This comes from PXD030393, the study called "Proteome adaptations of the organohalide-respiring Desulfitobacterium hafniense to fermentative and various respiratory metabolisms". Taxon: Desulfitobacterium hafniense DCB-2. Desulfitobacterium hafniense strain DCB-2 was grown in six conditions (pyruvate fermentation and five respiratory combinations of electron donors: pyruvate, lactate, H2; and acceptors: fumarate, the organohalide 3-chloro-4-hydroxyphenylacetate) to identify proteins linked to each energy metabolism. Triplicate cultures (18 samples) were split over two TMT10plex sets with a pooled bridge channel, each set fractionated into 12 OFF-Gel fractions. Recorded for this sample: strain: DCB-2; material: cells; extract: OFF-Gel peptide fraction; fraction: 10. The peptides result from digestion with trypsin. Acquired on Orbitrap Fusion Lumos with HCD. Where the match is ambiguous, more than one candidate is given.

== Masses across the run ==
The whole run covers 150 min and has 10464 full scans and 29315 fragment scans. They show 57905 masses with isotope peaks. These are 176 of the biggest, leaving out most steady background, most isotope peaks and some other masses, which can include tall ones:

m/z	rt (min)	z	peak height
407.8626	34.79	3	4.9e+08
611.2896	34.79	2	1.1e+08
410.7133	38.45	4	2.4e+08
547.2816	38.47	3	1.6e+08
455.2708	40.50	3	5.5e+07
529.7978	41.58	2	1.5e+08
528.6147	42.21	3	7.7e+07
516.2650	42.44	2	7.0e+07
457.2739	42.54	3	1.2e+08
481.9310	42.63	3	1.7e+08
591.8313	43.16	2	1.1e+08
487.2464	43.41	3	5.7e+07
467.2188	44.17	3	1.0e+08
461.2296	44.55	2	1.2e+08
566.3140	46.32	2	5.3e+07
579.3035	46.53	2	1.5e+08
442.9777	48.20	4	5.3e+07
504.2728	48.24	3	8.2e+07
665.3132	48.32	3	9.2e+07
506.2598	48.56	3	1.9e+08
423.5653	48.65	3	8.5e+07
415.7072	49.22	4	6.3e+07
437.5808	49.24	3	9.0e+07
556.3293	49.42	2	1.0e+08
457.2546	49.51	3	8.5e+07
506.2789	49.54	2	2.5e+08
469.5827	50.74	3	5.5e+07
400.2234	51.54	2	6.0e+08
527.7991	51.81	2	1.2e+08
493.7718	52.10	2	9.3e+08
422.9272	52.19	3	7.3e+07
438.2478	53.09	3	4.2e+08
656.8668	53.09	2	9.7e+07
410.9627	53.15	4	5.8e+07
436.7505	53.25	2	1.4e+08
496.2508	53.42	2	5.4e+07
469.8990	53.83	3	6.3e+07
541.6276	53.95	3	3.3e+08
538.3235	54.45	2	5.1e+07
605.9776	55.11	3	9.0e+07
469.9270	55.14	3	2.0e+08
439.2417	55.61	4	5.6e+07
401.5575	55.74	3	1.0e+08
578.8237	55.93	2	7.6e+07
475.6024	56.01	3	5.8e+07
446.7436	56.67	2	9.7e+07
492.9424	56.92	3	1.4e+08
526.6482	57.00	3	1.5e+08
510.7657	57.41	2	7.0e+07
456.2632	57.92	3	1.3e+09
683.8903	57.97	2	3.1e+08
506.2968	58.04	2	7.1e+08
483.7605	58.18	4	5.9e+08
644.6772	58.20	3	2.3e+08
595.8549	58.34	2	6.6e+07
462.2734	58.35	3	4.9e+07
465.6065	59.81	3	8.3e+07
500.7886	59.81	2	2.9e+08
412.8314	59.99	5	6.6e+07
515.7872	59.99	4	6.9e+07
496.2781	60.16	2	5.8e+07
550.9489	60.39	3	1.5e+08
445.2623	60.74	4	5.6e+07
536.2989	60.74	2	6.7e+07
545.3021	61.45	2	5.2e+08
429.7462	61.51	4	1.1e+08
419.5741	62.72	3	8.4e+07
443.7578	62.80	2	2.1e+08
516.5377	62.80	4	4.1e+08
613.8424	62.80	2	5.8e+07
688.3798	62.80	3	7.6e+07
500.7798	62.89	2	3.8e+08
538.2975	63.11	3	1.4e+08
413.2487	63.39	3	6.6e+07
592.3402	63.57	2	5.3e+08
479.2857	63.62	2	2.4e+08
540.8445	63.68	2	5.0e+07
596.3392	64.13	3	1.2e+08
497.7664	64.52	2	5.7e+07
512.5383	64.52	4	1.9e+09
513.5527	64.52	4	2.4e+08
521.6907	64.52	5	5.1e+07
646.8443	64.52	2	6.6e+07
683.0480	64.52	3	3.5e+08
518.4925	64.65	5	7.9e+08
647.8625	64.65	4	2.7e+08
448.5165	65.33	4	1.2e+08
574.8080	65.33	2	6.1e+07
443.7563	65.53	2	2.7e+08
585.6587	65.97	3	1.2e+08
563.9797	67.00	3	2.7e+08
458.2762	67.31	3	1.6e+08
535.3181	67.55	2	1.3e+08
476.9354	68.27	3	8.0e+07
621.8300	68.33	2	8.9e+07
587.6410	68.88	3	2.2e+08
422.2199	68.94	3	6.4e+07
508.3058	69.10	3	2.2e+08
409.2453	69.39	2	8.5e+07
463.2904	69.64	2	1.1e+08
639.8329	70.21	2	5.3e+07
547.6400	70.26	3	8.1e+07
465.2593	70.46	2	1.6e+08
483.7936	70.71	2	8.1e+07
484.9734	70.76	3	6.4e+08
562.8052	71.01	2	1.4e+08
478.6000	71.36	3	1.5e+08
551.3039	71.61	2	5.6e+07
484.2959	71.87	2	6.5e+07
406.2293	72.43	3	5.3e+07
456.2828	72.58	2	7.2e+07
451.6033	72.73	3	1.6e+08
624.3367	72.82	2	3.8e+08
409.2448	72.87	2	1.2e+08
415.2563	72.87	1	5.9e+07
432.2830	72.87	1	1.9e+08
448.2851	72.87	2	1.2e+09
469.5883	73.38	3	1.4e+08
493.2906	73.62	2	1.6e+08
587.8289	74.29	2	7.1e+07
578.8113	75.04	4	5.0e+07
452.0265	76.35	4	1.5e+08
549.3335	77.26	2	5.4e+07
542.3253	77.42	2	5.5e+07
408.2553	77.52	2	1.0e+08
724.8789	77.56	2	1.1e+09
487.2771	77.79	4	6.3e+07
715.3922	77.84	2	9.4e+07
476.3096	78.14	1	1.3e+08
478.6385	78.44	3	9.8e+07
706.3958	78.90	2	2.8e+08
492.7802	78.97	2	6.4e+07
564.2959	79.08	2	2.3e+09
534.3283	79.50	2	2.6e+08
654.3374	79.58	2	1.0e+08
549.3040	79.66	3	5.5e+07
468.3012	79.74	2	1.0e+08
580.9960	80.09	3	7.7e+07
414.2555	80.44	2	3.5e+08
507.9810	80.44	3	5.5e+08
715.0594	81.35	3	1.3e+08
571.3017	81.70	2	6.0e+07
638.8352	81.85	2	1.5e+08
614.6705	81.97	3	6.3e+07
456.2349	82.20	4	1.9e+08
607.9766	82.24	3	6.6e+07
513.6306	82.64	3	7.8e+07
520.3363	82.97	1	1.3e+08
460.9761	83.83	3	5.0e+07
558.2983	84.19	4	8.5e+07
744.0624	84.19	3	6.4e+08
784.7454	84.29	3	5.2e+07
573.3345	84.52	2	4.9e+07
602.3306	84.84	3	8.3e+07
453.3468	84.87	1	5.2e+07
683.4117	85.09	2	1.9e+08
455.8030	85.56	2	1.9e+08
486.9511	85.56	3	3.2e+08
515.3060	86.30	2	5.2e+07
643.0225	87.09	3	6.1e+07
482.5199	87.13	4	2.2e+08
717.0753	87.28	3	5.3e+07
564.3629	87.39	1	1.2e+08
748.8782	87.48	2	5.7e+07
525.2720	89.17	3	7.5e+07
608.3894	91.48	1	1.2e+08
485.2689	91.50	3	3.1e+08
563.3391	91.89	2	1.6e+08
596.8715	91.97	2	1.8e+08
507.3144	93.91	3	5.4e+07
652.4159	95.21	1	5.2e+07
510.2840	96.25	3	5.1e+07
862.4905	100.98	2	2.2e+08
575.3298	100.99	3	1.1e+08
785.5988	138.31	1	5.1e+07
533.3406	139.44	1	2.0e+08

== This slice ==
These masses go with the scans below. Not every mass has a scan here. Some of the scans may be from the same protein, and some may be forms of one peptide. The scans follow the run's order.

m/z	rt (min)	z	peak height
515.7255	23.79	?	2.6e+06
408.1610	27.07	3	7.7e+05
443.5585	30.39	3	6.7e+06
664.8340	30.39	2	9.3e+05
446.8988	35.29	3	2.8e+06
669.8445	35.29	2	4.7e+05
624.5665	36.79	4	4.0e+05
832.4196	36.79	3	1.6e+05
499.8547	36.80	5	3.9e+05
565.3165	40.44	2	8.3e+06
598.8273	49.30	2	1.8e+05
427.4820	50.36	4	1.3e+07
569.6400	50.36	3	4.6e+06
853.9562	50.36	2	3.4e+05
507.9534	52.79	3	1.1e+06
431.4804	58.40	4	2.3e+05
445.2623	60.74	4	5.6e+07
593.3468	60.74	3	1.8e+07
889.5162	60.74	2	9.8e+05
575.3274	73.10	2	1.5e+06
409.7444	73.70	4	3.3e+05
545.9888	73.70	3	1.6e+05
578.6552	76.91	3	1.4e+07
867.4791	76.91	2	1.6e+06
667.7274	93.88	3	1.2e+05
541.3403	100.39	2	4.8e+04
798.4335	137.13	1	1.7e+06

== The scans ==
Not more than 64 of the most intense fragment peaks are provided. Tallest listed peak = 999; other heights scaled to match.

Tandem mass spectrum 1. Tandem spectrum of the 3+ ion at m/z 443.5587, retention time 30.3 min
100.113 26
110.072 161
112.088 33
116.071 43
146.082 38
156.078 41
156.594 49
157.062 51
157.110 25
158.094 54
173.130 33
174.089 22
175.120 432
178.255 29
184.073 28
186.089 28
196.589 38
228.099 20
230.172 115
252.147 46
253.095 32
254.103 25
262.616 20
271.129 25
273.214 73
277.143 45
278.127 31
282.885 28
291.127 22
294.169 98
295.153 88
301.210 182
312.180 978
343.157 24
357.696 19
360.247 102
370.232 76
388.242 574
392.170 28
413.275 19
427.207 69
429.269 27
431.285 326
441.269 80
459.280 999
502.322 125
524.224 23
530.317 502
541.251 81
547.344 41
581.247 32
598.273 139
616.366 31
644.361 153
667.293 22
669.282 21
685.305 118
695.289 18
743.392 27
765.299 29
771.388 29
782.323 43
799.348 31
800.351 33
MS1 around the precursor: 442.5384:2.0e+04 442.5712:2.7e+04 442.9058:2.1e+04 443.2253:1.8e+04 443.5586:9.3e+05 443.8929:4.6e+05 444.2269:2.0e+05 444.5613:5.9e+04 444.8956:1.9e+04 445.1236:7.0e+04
Rank 1: [+229.1629]-ASAANSGNDHR
Match probability: 99%
Source protein: Glutamine synthetase catalytic region (Dhaf_1327, B8G265)
Annotation: y1 at 175.12, y2 at 312.18, y2²⁺ at 156.59, y3 at 427.21, y4 at 541.25, y4²⁺ at 271.13, y5 at 598.27, y6 at 685.31, y6²⁺ at 343.16, y7 at 799.35, b1 at 301.21, b2 at 388.24, b3 at 459.28, b4 at 530.32, b5 at 644.36, y1-H2O at 157.11, y1-NH3 at 158.09, y2-H2O at 294.17, y2-NH3 at 295.15, y4-NH3 at 524.22, y4-NH3²⁺ at 262.62, y5-NH3 at 581.25, y5-NH3²⁺ at 291.13, y6-H2O at 667.29, y7-NH3 at 782.32, b2-H2O at 370.23, b3-H2O at 441.27, b7-NH3 at 771.39, a1 at 273.21, a2 at 360.25, a3 at 431.29, a4 at 502.32, a5 at 616.37, AN internal at 186.09, DH internal at 253.10, H immonium at 110.07, R-NH3 immonium at 112.09, cleaved tag at 230.17

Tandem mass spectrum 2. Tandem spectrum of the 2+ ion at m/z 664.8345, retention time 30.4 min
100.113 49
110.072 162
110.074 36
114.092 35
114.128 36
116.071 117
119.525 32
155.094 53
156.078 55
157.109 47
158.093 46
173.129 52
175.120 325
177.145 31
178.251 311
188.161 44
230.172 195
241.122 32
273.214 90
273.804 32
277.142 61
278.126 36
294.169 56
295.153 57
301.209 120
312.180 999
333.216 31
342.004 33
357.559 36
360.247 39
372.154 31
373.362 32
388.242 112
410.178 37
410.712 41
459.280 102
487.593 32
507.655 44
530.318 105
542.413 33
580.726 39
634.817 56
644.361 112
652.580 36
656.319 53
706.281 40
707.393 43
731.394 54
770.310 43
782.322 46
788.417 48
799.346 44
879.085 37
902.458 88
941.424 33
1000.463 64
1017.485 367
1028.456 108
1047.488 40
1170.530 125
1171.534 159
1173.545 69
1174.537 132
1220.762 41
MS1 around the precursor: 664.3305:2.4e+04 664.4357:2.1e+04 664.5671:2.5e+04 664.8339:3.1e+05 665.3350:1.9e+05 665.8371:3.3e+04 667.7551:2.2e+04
Same neutral mass as scan 1, at another charge and at about the same time. Recurring here: that scan's b1, b2, b3, b4, b5, y1, y2 and y7.
Rank 1: [+229.1629]-ASAANSGNDHR
Match probability: 99%
Source protein: Glutamine synthetase catalytic region (Dhaf_1327, B8G265)
Annotation: y1 at 175.12, y2 at 312.18, y7 at 799.35, y9 at 941.42, y10 at 1028.46, b1 at 301.21, b2 at 388.24, b3 at 459.28, b4 at 530.32, b5 at 644.36, b6 at 731.39, b7 at 788.42, b8 at 902.46, b9 at 1017.49, y1-H2O at 157.11, y1-NH3 at 158.09, y2-H2O at 294.17, y2-NH3 at 295.15, y3-NH3 at 410.18, y7-NH3 at 782.32, b9-NH3 at 1000.46, a1 at 273.21, a2 at 360.25, prec-NH3²⁺ at 656.32, H immonium at 110.07, cleaved tag at 230.17

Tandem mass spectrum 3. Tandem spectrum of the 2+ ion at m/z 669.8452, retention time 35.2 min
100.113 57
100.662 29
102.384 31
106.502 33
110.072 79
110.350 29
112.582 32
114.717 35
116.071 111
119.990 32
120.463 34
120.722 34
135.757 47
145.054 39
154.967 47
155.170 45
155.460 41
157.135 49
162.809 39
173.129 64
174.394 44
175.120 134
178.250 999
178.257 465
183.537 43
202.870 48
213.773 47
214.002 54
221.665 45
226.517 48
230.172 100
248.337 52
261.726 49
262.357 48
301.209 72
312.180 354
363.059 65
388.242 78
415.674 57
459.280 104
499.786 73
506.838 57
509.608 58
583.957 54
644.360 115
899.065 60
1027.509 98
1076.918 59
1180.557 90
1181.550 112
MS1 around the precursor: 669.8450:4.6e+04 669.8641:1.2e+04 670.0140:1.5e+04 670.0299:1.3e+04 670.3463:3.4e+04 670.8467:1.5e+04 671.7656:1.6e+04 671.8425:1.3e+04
Rank 1: [+229.1629]-ASAANPGNDHR
Match probability: 99%
Source protein: a variant or close relative of Glutamine synthetase catalytic region (Dhaf_1327, B8G265)
Annotation: y1 at 175.12, y2 at 312.18, b1 at 301.21, b2 at 388.24, b3 at 459.28, b5 at 644.36, b9 at 1027.51, H immonium at 110.07, cleaved tag at 230.17

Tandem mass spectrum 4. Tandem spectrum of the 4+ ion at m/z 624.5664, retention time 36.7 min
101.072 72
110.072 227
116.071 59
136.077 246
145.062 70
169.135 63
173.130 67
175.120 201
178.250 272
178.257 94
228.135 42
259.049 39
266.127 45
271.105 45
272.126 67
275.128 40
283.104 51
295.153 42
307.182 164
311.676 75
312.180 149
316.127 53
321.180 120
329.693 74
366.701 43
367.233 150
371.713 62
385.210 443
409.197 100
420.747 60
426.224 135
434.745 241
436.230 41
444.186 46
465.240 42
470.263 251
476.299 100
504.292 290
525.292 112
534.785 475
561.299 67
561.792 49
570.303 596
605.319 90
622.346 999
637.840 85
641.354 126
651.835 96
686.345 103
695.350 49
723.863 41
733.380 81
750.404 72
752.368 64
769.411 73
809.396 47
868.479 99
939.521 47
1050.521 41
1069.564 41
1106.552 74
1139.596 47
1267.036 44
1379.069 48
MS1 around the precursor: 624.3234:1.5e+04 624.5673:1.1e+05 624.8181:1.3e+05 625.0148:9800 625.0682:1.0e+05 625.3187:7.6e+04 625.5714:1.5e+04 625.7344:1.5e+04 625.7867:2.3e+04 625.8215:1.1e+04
Rank 1: [+229.1629]-HHHQVAEAYSGGNQQPVNHR
Match probability: 99%
Source protein: Flagellar protein FliT (Dhaf_4162, B8FTS8)
Annotation: y1 at 175.12, y2 at 312.18, y3 at 426.22, y4 at 525.29, y5 at 622.35, y5²⁺ at 311.68, y6 at 750.40, y10 at 1106.55, b1 at 367.23, b2 at 504.29, b3 at 641.35, b3²⁺ at 321.18, b4 at 769.41, b4²⁺ at 385.21, b5 at 868.48, b5²⁺ at 434.75, b6 at 939.52, b6²⁺ at 470.26, b7²⁺ at 534.79, b8 at 1139.60, b8²⁺ at 570.30, b9²⁺ at 651.84, b10²⁺ at 695.35, b11²⁺ at 723.86, b12²⁺ at 752.37, b13²⁺ at 809.40, y2-NH3 at 295.15, y3-NH3 at 409.20, y5-NH3 at 605.32, y6-NH3 at 733.38, b8-H2O²⁺ at 561.30, b8-NH3²⁺ at 561.79, b10-H2O²⁺ at 686.35, a2 at 476.30, SG internal at 145.06, QV internal at 228.14, HQ internal at 266.13, AEA internal at 272.13, HH internal at 275.13, SGGN internal at 316.13, HQVA internal at 436.23, Q immonium at 101.07, H immonium at 110.07, Y immonium at 136.08

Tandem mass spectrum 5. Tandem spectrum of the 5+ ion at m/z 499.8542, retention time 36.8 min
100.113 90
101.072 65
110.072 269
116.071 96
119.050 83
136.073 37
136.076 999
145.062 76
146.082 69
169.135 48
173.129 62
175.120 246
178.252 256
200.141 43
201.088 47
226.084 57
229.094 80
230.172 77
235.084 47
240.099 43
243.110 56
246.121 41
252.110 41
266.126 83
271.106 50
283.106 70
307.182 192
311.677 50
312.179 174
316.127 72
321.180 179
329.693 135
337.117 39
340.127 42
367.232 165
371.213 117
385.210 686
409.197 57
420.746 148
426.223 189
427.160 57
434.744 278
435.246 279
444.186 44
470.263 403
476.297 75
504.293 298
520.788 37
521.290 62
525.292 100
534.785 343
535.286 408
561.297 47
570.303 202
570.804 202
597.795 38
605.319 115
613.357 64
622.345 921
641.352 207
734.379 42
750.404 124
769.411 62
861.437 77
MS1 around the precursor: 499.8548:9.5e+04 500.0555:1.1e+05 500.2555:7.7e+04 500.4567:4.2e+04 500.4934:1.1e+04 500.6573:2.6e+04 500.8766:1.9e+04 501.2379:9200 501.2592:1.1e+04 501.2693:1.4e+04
The same neutral mass as scan 4, at another charge and at about the same time. Shared peaks include that scan's b8²⁺, y1, y2, y3, y4, y5, y5²⁺ and y6.
Rank 1: [+229.1629]-HHHQVAEAYSGGNQQPVNHR
Match probability: 99%
Source protein: Flagellar protein FliT (Dhaf_4162, B8FTS8)
Annotation: y1 at 175.12, y2 at 312.18, y3 at 426.22, y4 at 525.29, y5 at 622.35, y5²⁺ at 311.68, y6 at 750.40, b1 at 367.23, b2 at 504.29, b3 at 641.35, b3²⁺ at 321.18, b4 at 769.41, b4²⁺ at 385.21, b5²⁺ at 434.74, b6²⁺ at 470.26, b7²⁺ at 534.79, b8²⁺ at 570.30, y3-NH3 at 409.20, y5-NH3 at 605.32, y7-NH3 at 861.44, b8-H2O²⁺ at 561.30, a2 at 476.30, a3 at 613.36, SG internal at 145.06, AE internal at 201.09, GGN internal at 229.09, NQ internal at 243.11, NH internal at 252.11, HQ internal at 266.13, SGGN internal at 316.13, Q immonium at 101.07, H immonium at 110.07, Y immonium at 136.08, cleaved tag at 230.17, b5²⁺ M+1 at 435.25, b7²⁺ M+1 at 535.29, b8²⁺ M+1 at 570.80

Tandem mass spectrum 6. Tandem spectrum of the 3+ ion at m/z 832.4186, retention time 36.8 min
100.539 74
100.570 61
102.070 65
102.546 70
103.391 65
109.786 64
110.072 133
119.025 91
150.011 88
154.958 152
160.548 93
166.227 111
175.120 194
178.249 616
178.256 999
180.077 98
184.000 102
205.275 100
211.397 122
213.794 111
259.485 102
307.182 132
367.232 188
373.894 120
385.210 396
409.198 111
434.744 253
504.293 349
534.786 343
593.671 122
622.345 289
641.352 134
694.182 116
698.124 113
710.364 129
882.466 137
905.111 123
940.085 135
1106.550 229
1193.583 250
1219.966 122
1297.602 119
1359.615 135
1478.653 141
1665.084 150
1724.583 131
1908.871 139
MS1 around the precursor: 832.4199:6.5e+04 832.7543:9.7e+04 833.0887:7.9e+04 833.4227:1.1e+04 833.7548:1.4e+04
Same neutral mass as scan 5, at another charge and at about the same time. The peaks in common include that scan's b1, b2, b3, b4²⁺, b5²⁺, b7²⁺, y1 and y5.
Rank 1: [+229.1629]-HHHQVAEAYSGGNQQPVNHR
Match probability: 99%
Source protein: Flagellar protein FliT (Dhaf_4162, B8FTS8)
Annotation: y1 at 175.12, y5 at 622.35, y10 at 1106.55, y11 at 1193.58, b1 at 367.23, b2 at 504.29, b3 at 641.35, b4²⁺ at 385.21, b5²⁺ at 434.74, b7²⁺ at 534.79, y3-NH3 at 409.20, H immonium at 110.07

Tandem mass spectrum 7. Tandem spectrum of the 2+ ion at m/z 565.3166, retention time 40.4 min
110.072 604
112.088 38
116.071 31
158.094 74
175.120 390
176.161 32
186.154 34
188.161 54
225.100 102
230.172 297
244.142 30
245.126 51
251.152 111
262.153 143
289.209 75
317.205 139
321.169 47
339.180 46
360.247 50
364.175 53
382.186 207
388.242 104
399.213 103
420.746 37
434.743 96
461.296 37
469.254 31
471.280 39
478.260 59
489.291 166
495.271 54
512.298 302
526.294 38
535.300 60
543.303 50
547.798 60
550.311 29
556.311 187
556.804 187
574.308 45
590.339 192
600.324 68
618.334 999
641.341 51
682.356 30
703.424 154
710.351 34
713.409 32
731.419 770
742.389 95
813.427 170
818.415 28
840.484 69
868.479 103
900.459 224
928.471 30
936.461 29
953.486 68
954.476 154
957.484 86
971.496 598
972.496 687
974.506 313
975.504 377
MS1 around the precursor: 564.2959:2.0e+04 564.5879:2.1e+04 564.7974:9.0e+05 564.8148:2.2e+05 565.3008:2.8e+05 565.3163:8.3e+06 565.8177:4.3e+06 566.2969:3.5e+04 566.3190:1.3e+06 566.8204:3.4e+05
Rank 1: [+229.1629]-SATELHSR
Match probability: 99%
Source protein: Glutamine synthetase catalytic region (Dhaf_1327, B8G265)
Annotation: y1 at 175.12, y2 at 262.15, y3 at 399.21, y4 at 512.30, y5 at 641.34, y6 at 742.39, y7 at 813.43, b1 at 317.21, b2 at 388.24, b3 at 489.29, b4 at 618.33, b5 at 731.42, b6 at 868.48, b6²⁺ at 434.74, b7²⁺ at 478.26, y1-NH3 at 158.09, y2-H2O at 244.14, y2-NH3 at 245.13, y3-NH3 at 382.19, y4-NH3 at 495.27, b3-H2O at 471.28, b4-H2O at 600.32, b5-H2O at 713.41, b7-H2O²⁺ at 469.25, a1 at 289.21, a2 at 360.25, a3 at 461.30, a4 at 590.34, a5 at 703.42, a6 at 840.48, prec-H2O²⁺ at 556.31, prec-NH3²⁺ at 556.80, HS internal at 225.10, LH internal at 251.15, H immonium at 110.07, R-NH3 immonium at 112.09, cleaved tag at 230.17

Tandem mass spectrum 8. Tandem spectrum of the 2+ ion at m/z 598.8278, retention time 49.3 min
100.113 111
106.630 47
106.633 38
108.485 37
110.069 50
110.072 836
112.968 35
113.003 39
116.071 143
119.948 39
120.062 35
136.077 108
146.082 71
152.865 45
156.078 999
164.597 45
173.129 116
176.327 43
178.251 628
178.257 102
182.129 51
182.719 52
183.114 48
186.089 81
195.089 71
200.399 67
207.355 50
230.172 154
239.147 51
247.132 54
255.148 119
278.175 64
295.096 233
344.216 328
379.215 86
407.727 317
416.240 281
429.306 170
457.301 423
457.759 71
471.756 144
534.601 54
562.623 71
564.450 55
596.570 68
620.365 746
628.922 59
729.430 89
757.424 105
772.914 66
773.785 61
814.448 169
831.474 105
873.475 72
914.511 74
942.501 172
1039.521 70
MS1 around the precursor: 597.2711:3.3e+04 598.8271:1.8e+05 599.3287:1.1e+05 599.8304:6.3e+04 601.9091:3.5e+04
Rank 1: [+229.1629]-NIYHGQVH
Match probability: 99%
Source protein: Cobalamin biosynthesis protein CobD (cobD, B8G243)
Annotation: y1 at 156.08, y2 at 255.15, b1 at 344.22, b2 at 457.30, b3 at 620.37, b4 at 757.42, b4²⁺ at 379.22, b5 at 814.45, b5²⁺ at 407.73, b6 at 942.50, b6²⁺ at 471.76, a2 at 429.31, a4 at 729.43, a6 at 914.51, GQ internal at 186.09, HG internal at 195.09, H immonium at 110.07, Y immonium at 136.08, cleaved tag at 230.17

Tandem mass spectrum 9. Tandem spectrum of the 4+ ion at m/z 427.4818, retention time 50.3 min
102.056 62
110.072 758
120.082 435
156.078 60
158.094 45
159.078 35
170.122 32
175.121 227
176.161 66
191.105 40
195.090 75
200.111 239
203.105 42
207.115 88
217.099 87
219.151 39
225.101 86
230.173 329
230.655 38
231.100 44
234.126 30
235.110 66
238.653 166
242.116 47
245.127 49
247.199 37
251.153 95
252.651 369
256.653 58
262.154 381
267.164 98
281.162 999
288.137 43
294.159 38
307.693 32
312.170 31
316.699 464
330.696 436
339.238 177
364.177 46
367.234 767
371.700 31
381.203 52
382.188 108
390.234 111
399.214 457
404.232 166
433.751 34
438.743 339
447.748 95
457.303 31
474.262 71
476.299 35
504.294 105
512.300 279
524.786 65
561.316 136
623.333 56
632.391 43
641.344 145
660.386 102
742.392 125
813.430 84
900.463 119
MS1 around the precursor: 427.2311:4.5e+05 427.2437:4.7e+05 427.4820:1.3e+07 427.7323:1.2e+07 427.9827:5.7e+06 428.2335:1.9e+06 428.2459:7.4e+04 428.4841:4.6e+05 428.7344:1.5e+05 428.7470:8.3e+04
Against scan 7, this peptide measures about 577.28 Da heavier. Recurring here: that scan's y1, y2, y3, y4, y5, y6 and y7.
Rank 1: [+229.1629]-HHGVFSATELHSR
Match probability: 99%
Source protein: Glutamine synthetase catalytic region (Dhaf_1327, B8G265)
Annotation: y1 at 175.12, y2 at 262.15, y3 at 399.21, y3²⁺ at 200.11, y4 at 512.30, y4²⁺ at 256.65, y5 at 641.34, y6 at 742.39, y6²⁺ at 371.70, y7 at 813.43, y8 at 900.46, b1 at 367.23, b2 at 504.29, b2²⁺ at 252.65, b3 at 561.32, b3²⁺ at 281.16, b4 at 660.39, b4²⁺ at 330.70, b5²⁺ at 404.23, b6²⁺ at 447.75, y1-NH3 at 158.09, y2-NH3 at 245.13, y3-H2O at 381.20, y3-NH3 at 382.19, y3-H2O²⁺ at 191.11, y5-H2O at 623.33, y5-H2O²⁺ at 312.17, b6-H2O²⁺ at 438.74, b7-H2O²⁺ at 474.26, b8-H2O²⁺ at 524.79, a1 at 339.24, a2 at 476.30, a4 at 632.39, SA internal at 159.08, HG internal at 195.09, TE-CO internal at 203.11, FS-CO internal at 207.12, FS-H2O internal at 217.10, HS internal at 225.10, TE internal at 231.10, FS internal at 235.11, LH internal at 251.15, HGV internal at 294.16, E immonium at 102.06, H immonium at 110.07, F immonium at 120.08, cleaved tag at 230.17

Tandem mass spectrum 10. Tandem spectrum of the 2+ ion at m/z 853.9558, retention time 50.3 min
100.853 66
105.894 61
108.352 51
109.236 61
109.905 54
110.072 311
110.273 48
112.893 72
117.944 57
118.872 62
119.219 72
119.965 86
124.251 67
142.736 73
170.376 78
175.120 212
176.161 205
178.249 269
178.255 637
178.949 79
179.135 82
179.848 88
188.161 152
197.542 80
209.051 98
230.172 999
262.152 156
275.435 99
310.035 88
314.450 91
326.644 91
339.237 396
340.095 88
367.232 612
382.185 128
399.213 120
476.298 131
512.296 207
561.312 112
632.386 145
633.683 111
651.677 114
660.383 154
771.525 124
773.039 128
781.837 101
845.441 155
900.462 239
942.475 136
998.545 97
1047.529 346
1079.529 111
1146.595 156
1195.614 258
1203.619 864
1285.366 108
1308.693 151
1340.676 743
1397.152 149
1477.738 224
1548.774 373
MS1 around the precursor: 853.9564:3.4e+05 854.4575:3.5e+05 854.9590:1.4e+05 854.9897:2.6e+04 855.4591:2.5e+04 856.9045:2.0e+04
Same neutral mass as scan 9, in a different charge state and at about the same time. The peaks in common include that scan's b1, b3, b4, y1, y2, y3, y4 and y8.
Rank 1: [+229.1629]-HHGVFSATELHSR
Match probability: 99%
Source protein: Glutamine synthetase catalytic region (Dhaf_1327, B8G265)
Annotation: y1 at 175.12, y2 at 262.15, y3 at 399.21, y4 at 512.30, y8 at 900.46, y9 at 1047.53, y10 at 1146.60, y11 at 1203.62, y12 at 1340.68, b1 at 367.23, b3 at 561.31, b4 at 660.38, b9 at 1195.61, b10 at 1308.69, y3-NH3 at 382.19, a1 at 339.24, a2 at 476.30, a4 at 632.39, prec-NH3²⁺ at 845.44, H immonium at 110.07, cleaved tag at 230.17

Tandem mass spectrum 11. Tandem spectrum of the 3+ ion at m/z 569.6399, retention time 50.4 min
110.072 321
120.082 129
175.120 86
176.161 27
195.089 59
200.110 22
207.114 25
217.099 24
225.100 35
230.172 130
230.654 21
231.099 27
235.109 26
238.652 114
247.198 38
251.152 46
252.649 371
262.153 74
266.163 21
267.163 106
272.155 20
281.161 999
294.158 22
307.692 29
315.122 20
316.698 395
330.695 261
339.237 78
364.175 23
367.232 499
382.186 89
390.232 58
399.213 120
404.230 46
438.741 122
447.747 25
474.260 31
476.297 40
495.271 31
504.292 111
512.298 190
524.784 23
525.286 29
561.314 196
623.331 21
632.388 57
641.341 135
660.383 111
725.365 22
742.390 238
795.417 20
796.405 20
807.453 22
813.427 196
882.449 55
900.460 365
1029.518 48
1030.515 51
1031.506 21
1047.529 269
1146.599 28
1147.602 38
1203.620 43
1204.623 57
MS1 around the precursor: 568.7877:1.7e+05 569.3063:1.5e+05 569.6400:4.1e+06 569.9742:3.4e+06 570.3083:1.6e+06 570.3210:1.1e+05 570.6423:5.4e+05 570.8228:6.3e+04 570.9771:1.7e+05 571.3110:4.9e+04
Same neutral mass as scan 9, in a different charge state and at about the same time. The peaks in common include that scan's y2, y3, y3²⁺, y4, y5, y6, y7 and y8.
Rank 1: [+229.1629]-HHGVFSATELHSR
Match probability: 99%
Source protein: Glutamine synthetase catalytic region (Dhaf_1327, B8G265)
Annotation: y1 at 175.12, y2 at 262.15, y3 at 399.21, y3²⁺ at 200.11, y4 at 512.30, y5 at 641.34, y6 at 742.39, y7 at 813.43, y8 at 900.46, y9 at 1047.53, y10 at 1146.60, y11 at 1203.62, b1 at 367.23, b2 at 504.29, b2²⁺ at 252.65, b3 at 561.31, b3²⁺ at 281.16, b4 at 660.38, b4²⁺ at 330.70, b5 at 807.45, b5²⁺ at 404.23, b6²⁺ at 447.75, y3-NH3 at 382.19, y4-NH3 at 495.27, y5-H2O at 623.33, y6-NH3 at 725.37, y7-H2O at 795.42, y7-NH3 at 796.41, y8-H2O at 882.45, y9-H2O at 1029.52, b3-H2O²⁺ at 272.16, b6-H2O²⁺ at 438.74, b7-H2O²⁺ at 474.26, b8-H2O²⁺ at 524.78, a1 at 339.24, a2 at 476.30, a4 at 632.39, HG internal at 195.09, FS-CO internal at 207.11, FS-H2O internal at 217.10, HS internal at 225.10, TE internal at 231.10, FS internal at 235.11, LH internal at 251.15, HGV internal at 294.16, H immonium at 110.07, F immonium at 120.08, cleaved tag at 230.17, b8-H2O²⁺ M+1 at 525.29, y9-H2O M+1 at 1030.52, y10 M+1 at 1147.60, y11 M+1 at 1204.62

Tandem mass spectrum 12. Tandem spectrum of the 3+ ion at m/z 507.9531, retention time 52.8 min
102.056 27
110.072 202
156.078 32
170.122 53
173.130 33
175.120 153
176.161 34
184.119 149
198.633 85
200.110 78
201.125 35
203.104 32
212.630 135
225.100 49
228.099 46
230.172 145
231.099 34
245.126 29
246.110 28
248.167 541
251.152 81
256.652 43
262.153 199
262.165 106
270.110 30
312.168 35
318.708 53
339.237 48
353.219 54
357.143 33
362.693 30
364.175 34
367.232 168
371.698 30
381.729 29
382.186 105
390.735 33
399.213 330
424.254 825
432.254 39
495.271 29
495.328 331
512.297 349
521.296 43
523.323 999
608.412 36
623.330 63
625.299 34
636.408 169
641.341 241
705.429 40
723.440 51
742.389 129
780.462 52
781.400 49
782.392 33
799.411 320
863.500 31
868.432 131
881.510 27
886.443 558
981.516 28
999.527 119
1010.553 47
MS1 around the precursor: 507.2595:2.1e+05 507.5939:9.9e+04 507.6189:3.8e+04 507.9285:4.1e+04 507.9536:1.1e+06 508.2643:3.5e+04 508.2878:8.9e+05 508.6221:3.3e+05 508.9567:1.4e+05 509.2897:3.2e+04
Rank 1: [+229.1629]-HGVLSGTELHSR
Match probability: 99%
Source protein: a variant or close relative of Glutamine synthetase catalytic region (Dhaf_1327, B8G265)
Annotation: y1 at 175.12, y2 at 262.15, y3 at 399.21, y3²⁺ at 200.11, y4 at 512.30, y4²⁺ at 256.65, y5 at 641.34, y6 at 742.39, y6²⁺ at 371.70, y7 at 799.41, y8 at 886.44, y9 at 999.53, b1 at 367.23, b1²⁺ at 184.12, b2 at 424.25, b2²⁺ at 212.63, b3 at 523.32, b3²⁺ at 262.17, b4 at 636.41, b4²⁺ at 318.71, b5 at 723.44, b6 at 780.46, b6²⁺ at 390.74, b7 at 881.51, b8 at 1010.55, y2-NH3 at 245.13, y3-NH3 at 382.19, y4-NH3 at 495.27, y5-H2O at 623.33, y5-H2O²⁺ at 312.17, y6-H2O²⁺ at 362.69, y7-H2O at 781.40, y7-NH3 at 782.39, y8-H2O at 868.43, y9-H2O at 981.52, b5-H2O at 705.43, b5-H2O²⁺ at 353.22, b6-H2O²⁺ at 381.73, b7-H2O at 863.50, b7-H2O²⁺ at 432.25, a1 at 339.24, a3 at 495.33, a4 at 608.41, LS-CO internal at 173.13, LS internal at 201.13, TE-CO internal at 203.10, HS internal at 225.10, SGT-H2O internal at 228.10, TE internal at 231.10, SGT internal at 246.11, LH internal at 251.15, E immonium at 102.06, H immonium at 110.07, cleaved tag at 230.17

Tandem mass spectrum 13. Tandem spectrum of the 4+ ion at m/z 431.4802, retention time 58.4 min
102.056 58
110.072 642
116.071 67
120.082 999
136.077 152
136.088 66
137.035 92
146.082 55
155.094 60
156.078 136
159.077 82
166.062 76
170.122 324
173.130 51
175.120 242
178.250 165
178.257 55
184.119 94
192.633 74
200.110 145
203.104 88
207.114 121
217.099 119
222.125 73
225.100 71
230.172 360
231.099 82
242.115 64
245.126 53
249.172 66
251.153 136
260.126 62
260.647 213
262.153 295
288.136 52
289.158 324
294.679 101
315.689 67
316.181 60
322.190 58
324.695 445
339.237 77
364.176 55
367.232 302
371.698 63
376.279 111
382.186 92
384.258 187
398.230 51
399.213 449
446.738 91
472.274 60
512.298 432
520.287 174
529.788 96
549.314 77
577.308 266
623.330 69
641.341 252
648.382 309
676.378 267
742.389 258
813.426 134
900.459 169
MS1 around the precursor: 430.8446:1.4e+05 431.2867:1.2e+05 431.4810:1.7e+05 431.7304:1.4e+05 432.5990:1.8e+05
Against scan 9, the neutral mass is about 15.99 Da heavier. The peaks in common include that scan's y3, y3²⁺, y4, y5, y6, y6²⁺, y7 and y8. Moved by the same mass, divided by the ion's charge: scan 9's b2 to 520.29, b2²⁺ to 260.65, b3 to 577.31, b3²⁺ to 289.16, b4 to 676.38.
Rank 1: [+229.1629]-HH[+15.9949]GVFSATELHSR
Match probability: 90%
Source protein: Glutamine synthetase catalytic region (Dhaf_1327, B8G265)
Annotation: y1 at 175.12, y2 at 262.15, y3 at 399.21, y3²⁺ at 200.11, y4 at 512.30, y5 at 641.34, y6 at 742.39, y6²⁺ at 371.70, y7 at 813.43, y8 at 900.46, b1 at 367.23, b1²⁺ at 184.12, b2 at 520.29, b2²⁺ at 260.65, b3 at 577.31, b3²⁺ at 289.16, b4 at 676.38, y2-NH3 at 245.13, y3-NH3 at 382.19, y5-H2O at 623.33, b6-H2O²⁺ at 446.74, a1 at 339.24, a3 at 549.31, a4 at 648.38, SA internal at 159.08, TE-CO internal at 203.10, HS internal at 225.10, TE internal at 231.10, SAT-H2O internal at 242.12, LH internal at 251.15, SAT internal at 260.13, E immonium at 102.06, H immonium at 110.07, F immonium at 120.08, cleaved tag at 230.17

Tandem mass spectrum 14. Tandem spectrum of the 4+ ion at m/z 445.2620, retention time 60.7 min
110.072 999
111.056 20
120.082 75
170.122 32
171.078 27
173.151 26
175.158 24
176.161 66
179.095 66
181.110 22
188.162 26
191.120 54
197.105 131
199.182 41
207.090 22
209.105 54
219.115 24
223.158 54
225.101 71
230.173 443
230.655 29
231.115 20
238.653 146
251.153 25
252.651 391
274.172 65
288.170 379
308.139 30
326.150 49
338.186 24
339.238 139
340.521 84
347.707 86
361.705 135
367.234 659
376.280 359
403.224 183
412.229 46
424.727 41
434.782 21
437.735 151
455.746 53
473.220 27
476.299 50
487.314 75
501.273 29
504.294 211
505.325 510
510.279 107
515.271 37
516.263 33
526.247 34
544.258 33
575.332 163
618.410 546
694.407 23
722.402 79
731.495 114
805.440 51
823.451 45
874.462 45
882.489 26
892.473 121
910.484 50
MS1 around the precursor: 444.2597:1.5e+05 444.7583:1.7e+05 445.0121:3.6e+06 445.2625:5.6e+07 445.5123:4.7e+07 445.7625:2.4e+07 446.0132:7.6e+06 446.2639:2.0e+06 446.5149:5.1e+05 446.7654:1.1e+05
Rank 1: [+229.1629]-HHAFTSHILEK[+229.1629]
Match probability: 99%
Source protein: Large ribosomal subunit protein bL35 (rpmI, B8FZK1)
Annotation: y1 at 376.28, y2 at 505.33, y3 at 618.41, y4 at 731.50, y5²⁺ at 434.78, b1 at 367.23, b2 at 504.29, b2²⁺ at 252.65, b3 at 575.33, b3²⁺ at 288.17, b4 at 722.40, b4²⁺ at 361.71, b5 at 823.45, b5²⁺ at 412.23, b6 at 910.48, b6²⁺ at 455.75, y2-H2O at 487.31, b5-H2O at 805.44, b5-H2O²⁺ at 403.22, b6-H2O at 892.47, b7-H2O²⁺ at 515.27, a1 at 339.24, a2 at 476.30, a4 at 694.41, a6 at 882.49, HA-CO internal at 181.11, AF-CO internal at 191.12, SH-CO internal at 197.11, SH-H2O internal at 207.09, HA internal at 209.11, AF internal at 219.12, HI-CO internal at 223.16, SH internal at 225.10, HI internal at 251.15, TSH-H2O internal at 308.14, TSH internal at 326.15, SHI internal at 338.19, FTSH internal at 473.22, H immonium at 110.07, F immonium at 120.08, cleaved tag at 230.17

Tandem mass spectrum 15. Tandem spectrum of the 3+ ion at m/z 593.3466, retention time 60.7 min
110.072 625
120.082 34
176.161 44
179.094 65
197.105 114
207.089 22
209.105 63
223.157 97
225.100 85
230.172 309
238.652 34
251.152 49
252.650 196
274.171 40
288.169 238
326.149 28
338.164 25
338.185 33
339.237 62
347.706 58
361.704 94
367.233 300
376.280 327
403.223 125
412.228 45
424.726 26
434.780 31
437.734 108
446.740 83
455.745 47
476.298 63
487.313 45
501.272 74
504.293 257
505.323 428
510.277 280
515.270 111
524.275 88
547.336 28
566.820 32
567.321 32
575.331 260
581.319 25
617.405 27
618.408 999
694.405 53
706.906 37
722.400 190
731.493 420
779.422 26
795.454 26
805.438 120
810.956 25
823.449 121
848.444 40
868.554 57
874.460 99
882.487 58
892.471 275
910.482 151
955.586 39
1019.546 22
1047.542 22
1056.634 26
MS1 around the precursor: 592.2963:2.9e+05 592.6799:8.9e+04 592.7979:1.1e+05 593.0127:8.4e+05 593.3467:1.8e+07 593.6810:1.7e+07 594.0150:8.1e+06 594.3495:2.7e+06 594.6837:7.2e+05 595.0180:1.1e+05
Same neutral mass as scan 14, in a different charge state and at about the same time. The peaks in common include scan 14's b5²⁺, b6, b6²⁺, y1, y2, y3, y4 and y5²⁺.
Rank 1: [+229.1629]-HHAFTSHILEK[+229.1629]
Match probability: 99%
Source protein: Large ribosomal subunit protein bL35 (rpmI, B8FZK1)
Annotation: y1 at 376.28, y2 at 505.32, y3 at 618.41, y4 at 731.49, y5 at 868.55, y5²⁺ at 434.78, y6 at 955.59, y7 at 1056.63, b1 at 367.23, b2 at 504.29, b2²⁺ at 252.65, b3 at 575.33, b3²⁺ at 288.17, b4 at 722.40, b4²⁺ at 361.70, b5 at 823.45, b5²⁺ at 412.23, b6 at 910.48, b6²⁺ at 455.75, b7 at 1047.54, b7²⁺ at 524.28, y2-H2O at 487.31, b5-H2O at 805.44, b5-H2O²⁺ at 403.22, b6-H2O at 892.47, b6-H2O²⁺ at 446.74, b7-H2O²⁺ at 515.27, a1 at 339.24, a2 at 476.30, a3 at 547.34, a4 at 694.41, a5 at 795.45, a6 at 882.49, a7 at 1019.55, SH-CO internal at 197.11, SH-H2O internal at 207.09, HA internal at 209.11, HI-CO internal at 223.16, SH internal at 225.10, HI internal at 251.15, TSH internal at 326.15, SHI internal at 338.19, H immonium at 110.07, F immonium at 120.08, cleaved tag at 230.17

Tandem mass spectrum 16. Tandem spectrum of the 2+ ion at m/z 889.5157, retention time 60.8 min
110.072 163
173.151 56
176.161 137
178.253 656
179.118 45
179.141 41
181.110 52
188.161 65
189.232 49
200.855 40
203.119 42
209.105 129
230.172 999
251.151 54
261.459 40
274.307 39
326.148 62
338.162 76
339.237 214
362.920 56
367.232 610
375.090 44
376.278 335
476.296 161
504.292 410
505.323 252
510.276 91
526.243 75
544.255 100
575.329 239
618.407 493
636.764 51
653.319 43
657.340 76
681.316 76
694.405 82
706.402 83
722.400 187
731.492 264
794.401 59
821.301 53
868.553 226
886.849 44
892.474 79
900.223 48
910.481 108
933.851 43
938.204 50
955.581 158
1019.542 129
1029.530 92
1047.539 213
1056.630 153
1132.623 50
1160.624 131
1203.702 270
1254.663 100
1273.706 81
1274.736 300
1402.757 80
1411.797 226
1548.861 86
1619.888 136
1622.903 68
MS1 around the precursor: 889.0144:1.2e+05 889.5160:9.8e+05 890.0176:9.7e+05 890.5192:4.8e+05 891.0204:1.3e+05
Same neutral mass as scan 15, at another charge and at about the same time. The peaks in common include that scan's b7, y1, y2, y3, y4, y5, y6 and y7.
Rank 1: [+229.1629]-HHAFTSHILEK[+229.1629]
Match probability: 99%
Source protein: Large ribosomal subunit protein bL35 (rpmI, B8FZK1)
Annotation: y1 at 376.28, y2 at 505.32, y3 at 618.41, y4 at 731.49, y5 at 868.55, y6 at 955.58, y7 at 1056.63, y8 at 1203.70, y9 at 1274.74, y10 at 1411.80, y10²⁺ at 706.40, b1 at 367.23, b2 at 504.29, b3 at 575.33, b4 at 722.40, b6 at 910.48, b7 at 1047.54, b8 at 1160.62, b9 at 1273.71, b10 at 1402.76, b6-H2O at 892.47, b7-H2O at 1029.53, a1 at 339.24, a2 at 476.30, a4 at 694.41, a7 at 1019.54, a8 at 1132.62, HA-CO internal at 181.11, HA internal at 209.11, HI internal at 251.15, TSH internal at 326.15, H immonium at 110.07, cleaved tag at 230.17

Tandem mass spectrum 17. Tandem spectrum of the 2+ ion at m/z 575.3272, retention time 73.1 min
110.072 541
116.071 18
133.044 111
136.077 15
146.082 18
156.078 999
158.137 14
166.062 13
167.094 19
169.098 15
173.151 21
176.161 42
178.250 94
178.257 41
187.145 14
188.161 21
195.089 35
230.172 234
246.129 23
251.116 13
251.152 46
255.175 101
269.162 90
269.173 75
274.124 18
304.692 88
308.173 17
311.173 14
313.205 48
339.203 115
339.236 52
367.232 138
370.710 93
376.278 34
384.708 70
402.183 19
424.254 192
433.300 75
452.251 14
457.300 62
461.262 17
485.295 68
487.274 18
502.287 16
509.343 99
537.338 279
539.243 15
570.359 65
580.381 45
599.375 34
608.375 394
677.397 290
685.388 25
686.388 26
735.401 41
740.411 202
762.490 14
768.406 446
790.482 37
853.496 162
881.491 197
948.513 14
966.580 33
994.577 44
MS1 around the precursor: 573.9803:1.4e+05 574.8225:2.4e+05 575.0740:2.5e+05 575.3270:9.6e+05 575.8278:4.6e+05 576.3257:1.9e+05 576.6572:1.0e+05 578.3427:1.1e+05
Rank 1: [+229.1629]-HGLAC[+57.0215]LLH
Match probability: 99%
Source protein: Glutamine synthetase catalytic region (Dhaf_1327, B8G265)
Annotation: y1 at 156.08, y2 at 269.16, b1 at 367.23, b2 at 424.25, b3 at 537.34, b4 at 608.38, b4²⁺ at 304.69, b5 at 768.41, b5²⁺ at 384.71, b6 at 881.49, b7 at 994.58, y2-H2O at 251.15, a1 at 339.24, a3 at 509.34, a4 at 580.38, a5 at 740.41, a6 at 853.50, a7 at 966.58, C[+57.0215]L-CO internal at 246.13, C[+57.0215]L internal at 274.12, GLAC[+57.0215] internal at 402.18, H immonium at 110.07, C(cam) immonium at 133.04, cleaved tag at 230.17

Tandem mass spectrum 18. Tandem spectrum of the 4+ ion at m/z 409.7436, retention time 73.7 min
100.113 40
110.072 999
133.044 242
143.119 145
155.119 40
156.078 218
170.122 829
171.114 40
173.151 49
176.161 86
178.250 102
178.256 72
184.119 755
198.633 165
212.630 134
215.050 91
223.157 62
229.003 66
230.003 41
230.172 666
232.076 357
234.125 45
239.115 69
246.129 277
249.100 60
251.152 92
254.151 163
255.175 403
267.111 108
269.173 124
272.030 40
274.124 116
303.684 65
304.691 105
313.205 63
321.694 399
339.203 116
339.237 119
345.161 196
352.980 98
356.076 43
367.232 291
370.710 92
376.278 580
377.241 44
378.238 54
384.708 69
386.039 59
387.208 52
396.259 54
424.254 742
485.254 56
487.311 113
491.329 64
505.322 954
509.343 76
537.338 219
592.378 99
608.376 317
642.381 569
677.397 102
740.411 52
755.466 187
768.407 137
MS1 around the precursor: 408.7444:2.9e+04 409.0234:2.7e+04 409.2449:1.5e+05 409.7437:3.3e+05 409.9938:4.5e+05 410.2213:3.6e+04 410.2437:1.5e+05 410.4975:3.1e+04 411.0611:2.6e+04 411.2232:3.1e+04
Relative to scan 17, the neutral mass is about 486.31 Da heavier. Recurring here: that scan's b1, b2, b3, b4, b4²⁺, b5 and b5²⁺. Shifted by that mass: that scan's y1 to 642.38 (y3 here), y2 to 755.47 (y4 here).
Rank 1: [+229.1629]-HGLAC[+57.0215]LLHEK[+229.1629]
Match probability: 99%
Source protein: Glutamine synthetase catalytic region (Dhaf_1327, B8G265)
Annotation: y1 at 376.28, y2 at 505.32, y3 at 642.38, y3²⁺ at 321.69, y4 at 755.47, y4²⁺ at 378.24, b1 at 367.23, b1²⁺ at 184.12, b2 at 424.25, b2²⁺ at 212.63, b3 at 537.34, b3²⁺ at 269.17, b4 at 608.38, b4²⁺ at 304.69, b5 at 768.41, b5²⁺ at 384.71, y2-H2O at 487.31, a1 at 339.24, a2 at 396.26, a3 at 509.34, a5 at 740.41, GL-CO internal at 143.12, GL internal at 171.11, LH-CO internal at 223.16, AC[+57.0215] internal at 232.08, HE-CO internal at 239.12, C[+57.0215]L-CO internal at 246.13, HE-H2O internal at 249.10, LH internal at 251.15, HE internal at 267.11, C[+57.0215]L internal at 274.12, LAC[+57.0215] internal at 345.16, C[+57.0215]LL internal at 387.21, H immonium at 110.07, C(cam) immonium at 133.04, cleaved tag at 230.17

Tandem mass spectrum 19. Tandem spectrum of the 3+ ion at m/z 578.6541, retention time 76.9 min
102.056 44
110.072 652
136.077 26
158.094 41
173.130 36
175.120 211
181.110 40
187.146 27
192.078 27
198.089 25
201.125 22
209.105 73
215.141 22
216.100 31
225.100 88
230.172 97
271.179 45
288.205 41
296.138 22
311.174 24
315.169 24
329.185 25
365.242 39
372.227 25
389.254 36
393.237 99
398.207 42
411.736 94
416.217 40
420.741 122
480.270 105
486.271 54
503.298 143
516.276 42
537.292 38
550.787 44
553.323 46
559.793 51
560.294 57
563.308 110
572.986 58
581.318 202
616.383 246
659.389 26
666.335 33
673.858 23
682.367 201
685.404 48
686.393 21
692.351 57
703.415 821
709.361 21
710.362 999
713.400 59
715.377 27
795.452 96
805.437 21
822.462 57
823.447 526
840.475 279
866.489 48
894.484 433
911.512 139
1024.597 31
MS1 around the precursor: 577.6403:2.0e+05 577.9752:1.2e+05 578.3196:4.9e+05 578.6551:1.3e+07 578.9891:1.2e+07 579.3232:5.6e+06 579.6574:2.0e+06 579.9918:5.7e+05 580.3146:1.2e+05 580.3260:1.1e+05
Rank 1: [+229.1629]-YSTELAHSINTIR
Match probability: 99%
Source protein: Glutamine synthetase catalytic region (Dhaf_1327, B8G265)
Annotation: y1 at 175.12, y2 at 288.21, y3 at 389.25, y4 at 503.30, y5 at 616.38, y6 at 703.42, y7 at 840.48, y7²⁺ at 420.74, y8 at 911.51, y9 at 1024.60, b1 at 393.24, b2 at 480.27, b3 at 581.32, b4 at 710.36, b5 at 823.45, b6 at 894.48, b7²⁺ at 516.28, b8²⁺ at 559.79, y1-NH3 at 158.09, y2-NH3 at 271.18, y3-NH3 at 372.23, y4-NH3 at 486.27, y6-H2O at 685.40, y6-NH3 at 686.39, y7-H2O at 822.46, y7-H2O²⁺ at 411.74, b3-H2O at 563.31, b4-H2O at 692.35, b5-H2O at 805.44, b8-H2O²⁺ at 550.79, a1 at 365.24, a3 at 553.32, a4 at 682.37, a5 at 795.45, a6 at 866.49, SI-CO internal at 173.13, AH-CO internal at 181.11, TI-CO internal at 187.15, NT-H2O internal at 198.09, SI internal at 201.13, AH internal at 209.11, TI internal at 215.14, NT internal at 216.10, HS internal at 225.10, AHS internal at 296.14, INT-H2O internal at 311.17, SIN internal at 315.17, INT internal at 329.19, SINT internal at 416.22, E immonium at 102.06, H immonium at 110.07, Y immonium at 136.08, cleaved tag at 230.17, b8²⁺ M+1 at 560.29

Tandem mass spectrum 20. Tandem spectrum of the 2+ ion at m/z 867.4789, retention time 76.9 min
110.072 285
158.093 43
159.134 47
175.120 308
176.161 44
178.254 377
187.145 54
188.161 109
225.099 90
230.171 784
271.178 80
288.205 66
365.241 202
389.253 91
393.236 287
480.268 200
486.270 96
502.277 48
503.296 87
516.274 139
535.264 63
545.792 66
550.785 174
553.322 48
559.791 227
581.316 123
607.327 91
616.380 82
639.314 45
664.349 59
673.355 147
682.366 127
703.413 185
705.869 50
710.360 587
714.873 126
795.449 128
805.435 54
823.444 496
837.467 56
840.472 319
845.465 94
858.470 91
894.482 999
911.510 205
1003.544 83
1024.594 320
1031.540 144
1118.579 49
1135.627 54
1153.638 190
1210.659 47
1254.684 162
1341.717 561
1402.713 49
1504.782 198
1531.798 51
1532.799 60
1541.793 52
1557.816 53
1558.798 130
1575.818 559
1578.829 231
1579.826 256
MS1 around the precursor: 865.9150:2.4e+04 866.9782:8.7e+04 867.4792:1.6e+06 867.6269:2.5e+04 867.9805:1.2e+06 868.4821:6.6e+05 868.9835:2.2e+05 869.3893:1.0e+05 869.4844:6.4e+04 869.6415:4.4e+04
The same neutral mass as scan 19, in a different charge state and at about the same time. Shared peaks include scan 19's y2, y3, y4, y5, y6, y7, y8 and y9.
Rank 1: [+229.1629]-YSTELAHSINTIR
Match probability: 99%
Source protein: Glutamine synthetase catalytic region (Dhaf_1327, B8G265)
Annotation: y1 at 175.12, y2 at 288.21, y3 at 389.25, y4 at 503.30, y5 at 616.38, y6 at 703.41, y7 at 840.47, y8 at 911.51, y9 at 1024.59, y10 at 1153.64, y11 at 1254.68, y12 at 1341.72, b1 at 393.24, b2 at 480.27, b3 at 581.32, b4 at 710.36, b5 at 823.44, b6 at 894.48, b7 at 1031.54, b7²⁺ at 516.27, b8 at 1118.58, b8²⁺ at 559.79, b10²⁺ at 673.36, y1-NH3 at 158.09, y2-NH3 at 271.18, y4-NH3 at 486.27, y10-H2O at 1135.63, b5-H2O at 805.44, b8-H2O²⁺ at 550.79, b9-H2O²⁺ at 607.33, b10-H2O²⁺ at 664.35, b11-H2O²⁺ at 714.87, a1 at 365.24, a3 at 553.32, a4 at 682.37, a5 at 795.45, a7 at 1003.54, prec-H2O²⁺ at 858.47, HS internal at 225.10, H immonium at 110.07, cleaved tag at 230.17

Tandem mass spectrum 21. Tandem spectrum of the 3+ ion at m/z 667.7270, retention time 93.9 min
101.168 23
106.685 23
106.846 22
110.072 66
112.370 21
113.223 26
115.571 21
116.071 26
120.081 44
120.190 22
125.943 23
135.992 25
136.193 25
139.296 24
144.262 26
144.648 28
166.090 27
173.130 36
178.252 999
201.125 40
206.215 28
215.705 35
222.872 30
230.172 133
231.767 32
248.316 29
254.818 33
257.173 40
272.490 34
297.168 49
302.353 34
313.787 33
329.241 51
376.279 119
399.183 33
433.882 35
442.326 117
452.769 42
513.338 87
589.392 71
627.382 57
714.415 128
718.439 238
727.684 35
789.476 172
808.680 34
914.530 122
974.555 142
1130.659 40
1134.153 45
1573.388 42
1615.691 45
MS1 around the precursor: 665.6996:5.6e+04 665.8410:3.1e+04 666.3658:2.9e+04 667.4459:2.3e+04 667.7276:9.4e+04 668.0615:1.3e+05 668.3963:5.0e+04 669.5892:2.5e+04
Rank 1: [+229.1629]-VLFEAQGISLSNHK[+229.1629]
Match probability: 99%
Source protein: HTH cro/C1-type domain-containing protein (Dhaf_2110, B8FS08)
Annotation: y1 at 376.28, y2 at 513.34, y2²⁺ at 257.17, y3 at 627.38, y4 at 714.42, y6 at 914.53, b1 at 329.24, b2 at 442.33, b3 at 589.39, b4 at 718.44, b5 at 789.48, b7 at 974.56, H immonium at 110.07, F immonium at 120.08, cleaved tag at 230.17

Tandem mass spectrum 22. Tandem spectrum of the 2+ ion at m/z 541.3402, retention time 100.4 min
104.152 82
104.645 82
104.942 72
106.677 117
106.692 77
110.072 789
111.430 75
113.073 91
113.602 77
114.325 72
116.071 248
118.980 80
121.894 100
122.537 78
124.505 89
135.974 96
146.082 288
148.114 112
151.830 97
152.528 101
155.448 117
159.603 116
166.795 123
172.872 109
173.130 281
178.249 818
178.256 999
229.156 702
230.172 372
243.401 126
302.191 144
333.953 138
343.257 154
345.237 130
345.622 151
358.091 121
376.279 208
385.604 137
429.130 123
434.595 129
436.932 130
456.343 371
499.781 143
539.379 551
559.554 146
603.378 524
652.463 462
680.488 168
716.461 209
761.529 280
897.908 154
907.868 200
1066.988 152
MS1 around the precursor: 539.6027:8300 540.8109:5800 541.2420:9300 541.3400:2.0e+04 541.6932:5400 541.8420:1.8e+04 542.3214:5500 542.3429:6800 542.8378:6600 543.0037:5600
Rank 1: [+229.1629]-ILM[+15.9949]LHPL
Match probability: 98%
Source protein: Cobalamin biosynthesis protein CobD (cobD, B8G243)
Annotation: y2 at 229.16, b1 at 343.26, b2 at 456.34, b3 at 603.38, b4 at 716.46, b3-CH4SO at 539.38, b4-CH4SO at 652.46, H immonium at 110.07, cleaved tag at 230.17

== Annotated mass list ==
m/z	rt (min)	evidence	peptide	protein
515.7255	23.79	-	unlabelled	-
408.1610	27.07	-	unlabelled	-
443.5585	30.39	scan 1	[+229.1629]-ASAANSGNDHR	Glutamine synthetase catalytic region (B8G265)
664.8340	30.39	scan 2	[+229.1629]-ASAANSGNDHR	Glutamine synthetase catalytic region (B8G265)
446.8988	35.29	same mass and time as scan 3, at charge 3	[+229.1629]-ASAANPGNDHR	a variant or close relative of Glutamine synthetase catalytic region (B8G265)
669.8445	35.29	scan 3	[+229.1629]-ASAANPGNDHR	a variant or close relative of Glutamine synthetase catalytic region (B8G265)
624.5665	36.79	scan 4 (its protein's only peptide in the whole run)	[+229.1629]-HHHQVAEAYSGGNQQPVNHR	Flagellar protein FliT (B8FTS8) (rests on one peptide)
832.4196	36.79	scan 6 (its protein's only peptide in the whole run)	[+229.1629]-HHHQVAEAYSGGNQQPVNHR	Flagellar protein FliT (B8FTS8) (rests on one peptide)
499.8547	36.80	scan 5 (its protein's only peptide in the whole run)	[+229.1629]-HHHQVAEAYSGGNQQPVNHR	Flagellar protein FliT (B8FTS8) (rests on one peptide)
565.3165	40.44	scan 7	[+229.1629]-SATELHSR	Glutamine synthetase catalytic region (B8G265)
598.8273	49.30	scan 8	[+229.1629]-NIYHGQVH	cobD
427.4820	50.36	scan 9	[+229.1629]-HHGVFSATELHSR	Glutamine synthetase catalytic region (B8G265)
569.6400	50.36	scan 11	[+229.1629]-HHGVFSATELHSR	Glutamine synthetase catalytic region (B8G265)
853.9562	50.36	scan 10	[+229.1629]-HHGVFSATELHSR	Glutamine synthetase catalytic region (B8G265)
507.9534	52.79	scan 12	[+229.1629]-HGVLSGTELHSR	a variant or close relative of Glutamine synthetase catalytic region (B8G265)
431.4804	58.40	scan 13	[+229.1629]-HH[+15.9949]GVFSATELHSR	Glutamine synthetase catalytic region (B8G265)
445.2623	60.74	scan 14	[+229.1629]-HHAFTSHILEK[+229.1629]	rpmI
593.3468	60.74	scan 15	[+229.1629]-HHAFTSHILEK[+229.1629]	rpmI
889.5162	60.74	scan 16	[+229.1629]-HHAFTSHILEK[+229.1629]	rpmI
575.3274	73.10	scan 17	[+229.1629]-HGLAC[+57.0215]LLH	Glutamine synthetase catalytic region (B8G265)
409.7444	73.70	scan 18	[+229.1629]-HGLAC[+57.0215]LLHEK[+229.1629]	Glutamine synthetase catalytic region (B8G265)
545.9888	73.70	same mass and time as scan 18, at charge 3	[+229.1629]-HGLAC[+57.0215]LLHEK[+229.1629]	Glutamine synthetase catalytic region (B8G265)
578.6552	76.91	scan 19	[+229.1629]-YSTELAHSINTIR	Glutamine synthetase catalytic region (B8G265)
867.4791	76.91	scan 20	[+229.1629]-YSTELAHSINTIR	Glutamine synthetase catalytic region (B8G265)
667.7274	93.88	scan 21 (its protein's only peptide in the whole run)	[+229.1629]-VLFEAQGISLSNHK[+229.1629]	HTH cro/C1-type domain-containing protein (B8FS08) (rests on one peptide)
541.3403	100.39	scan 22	[+229.1629]-ILM[+15.9949]LHPL	cobD
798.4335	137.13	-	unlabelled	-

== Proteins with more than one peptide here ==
- Scans 1, 2, 3, 7, 9, 10, 11, 12, 13, 17, 18, 19 and 20: 8 peptides of Glutamine synthetase catalytic region (Dhaf_1327, B8G265) or of its close relatives.
- Scans 8 and 22: 2 peptides of Cobalamin biosynthesis protein CobD (cobD, B8G243). These scans cover residues 2-8 and 268-275 of its 321 residues.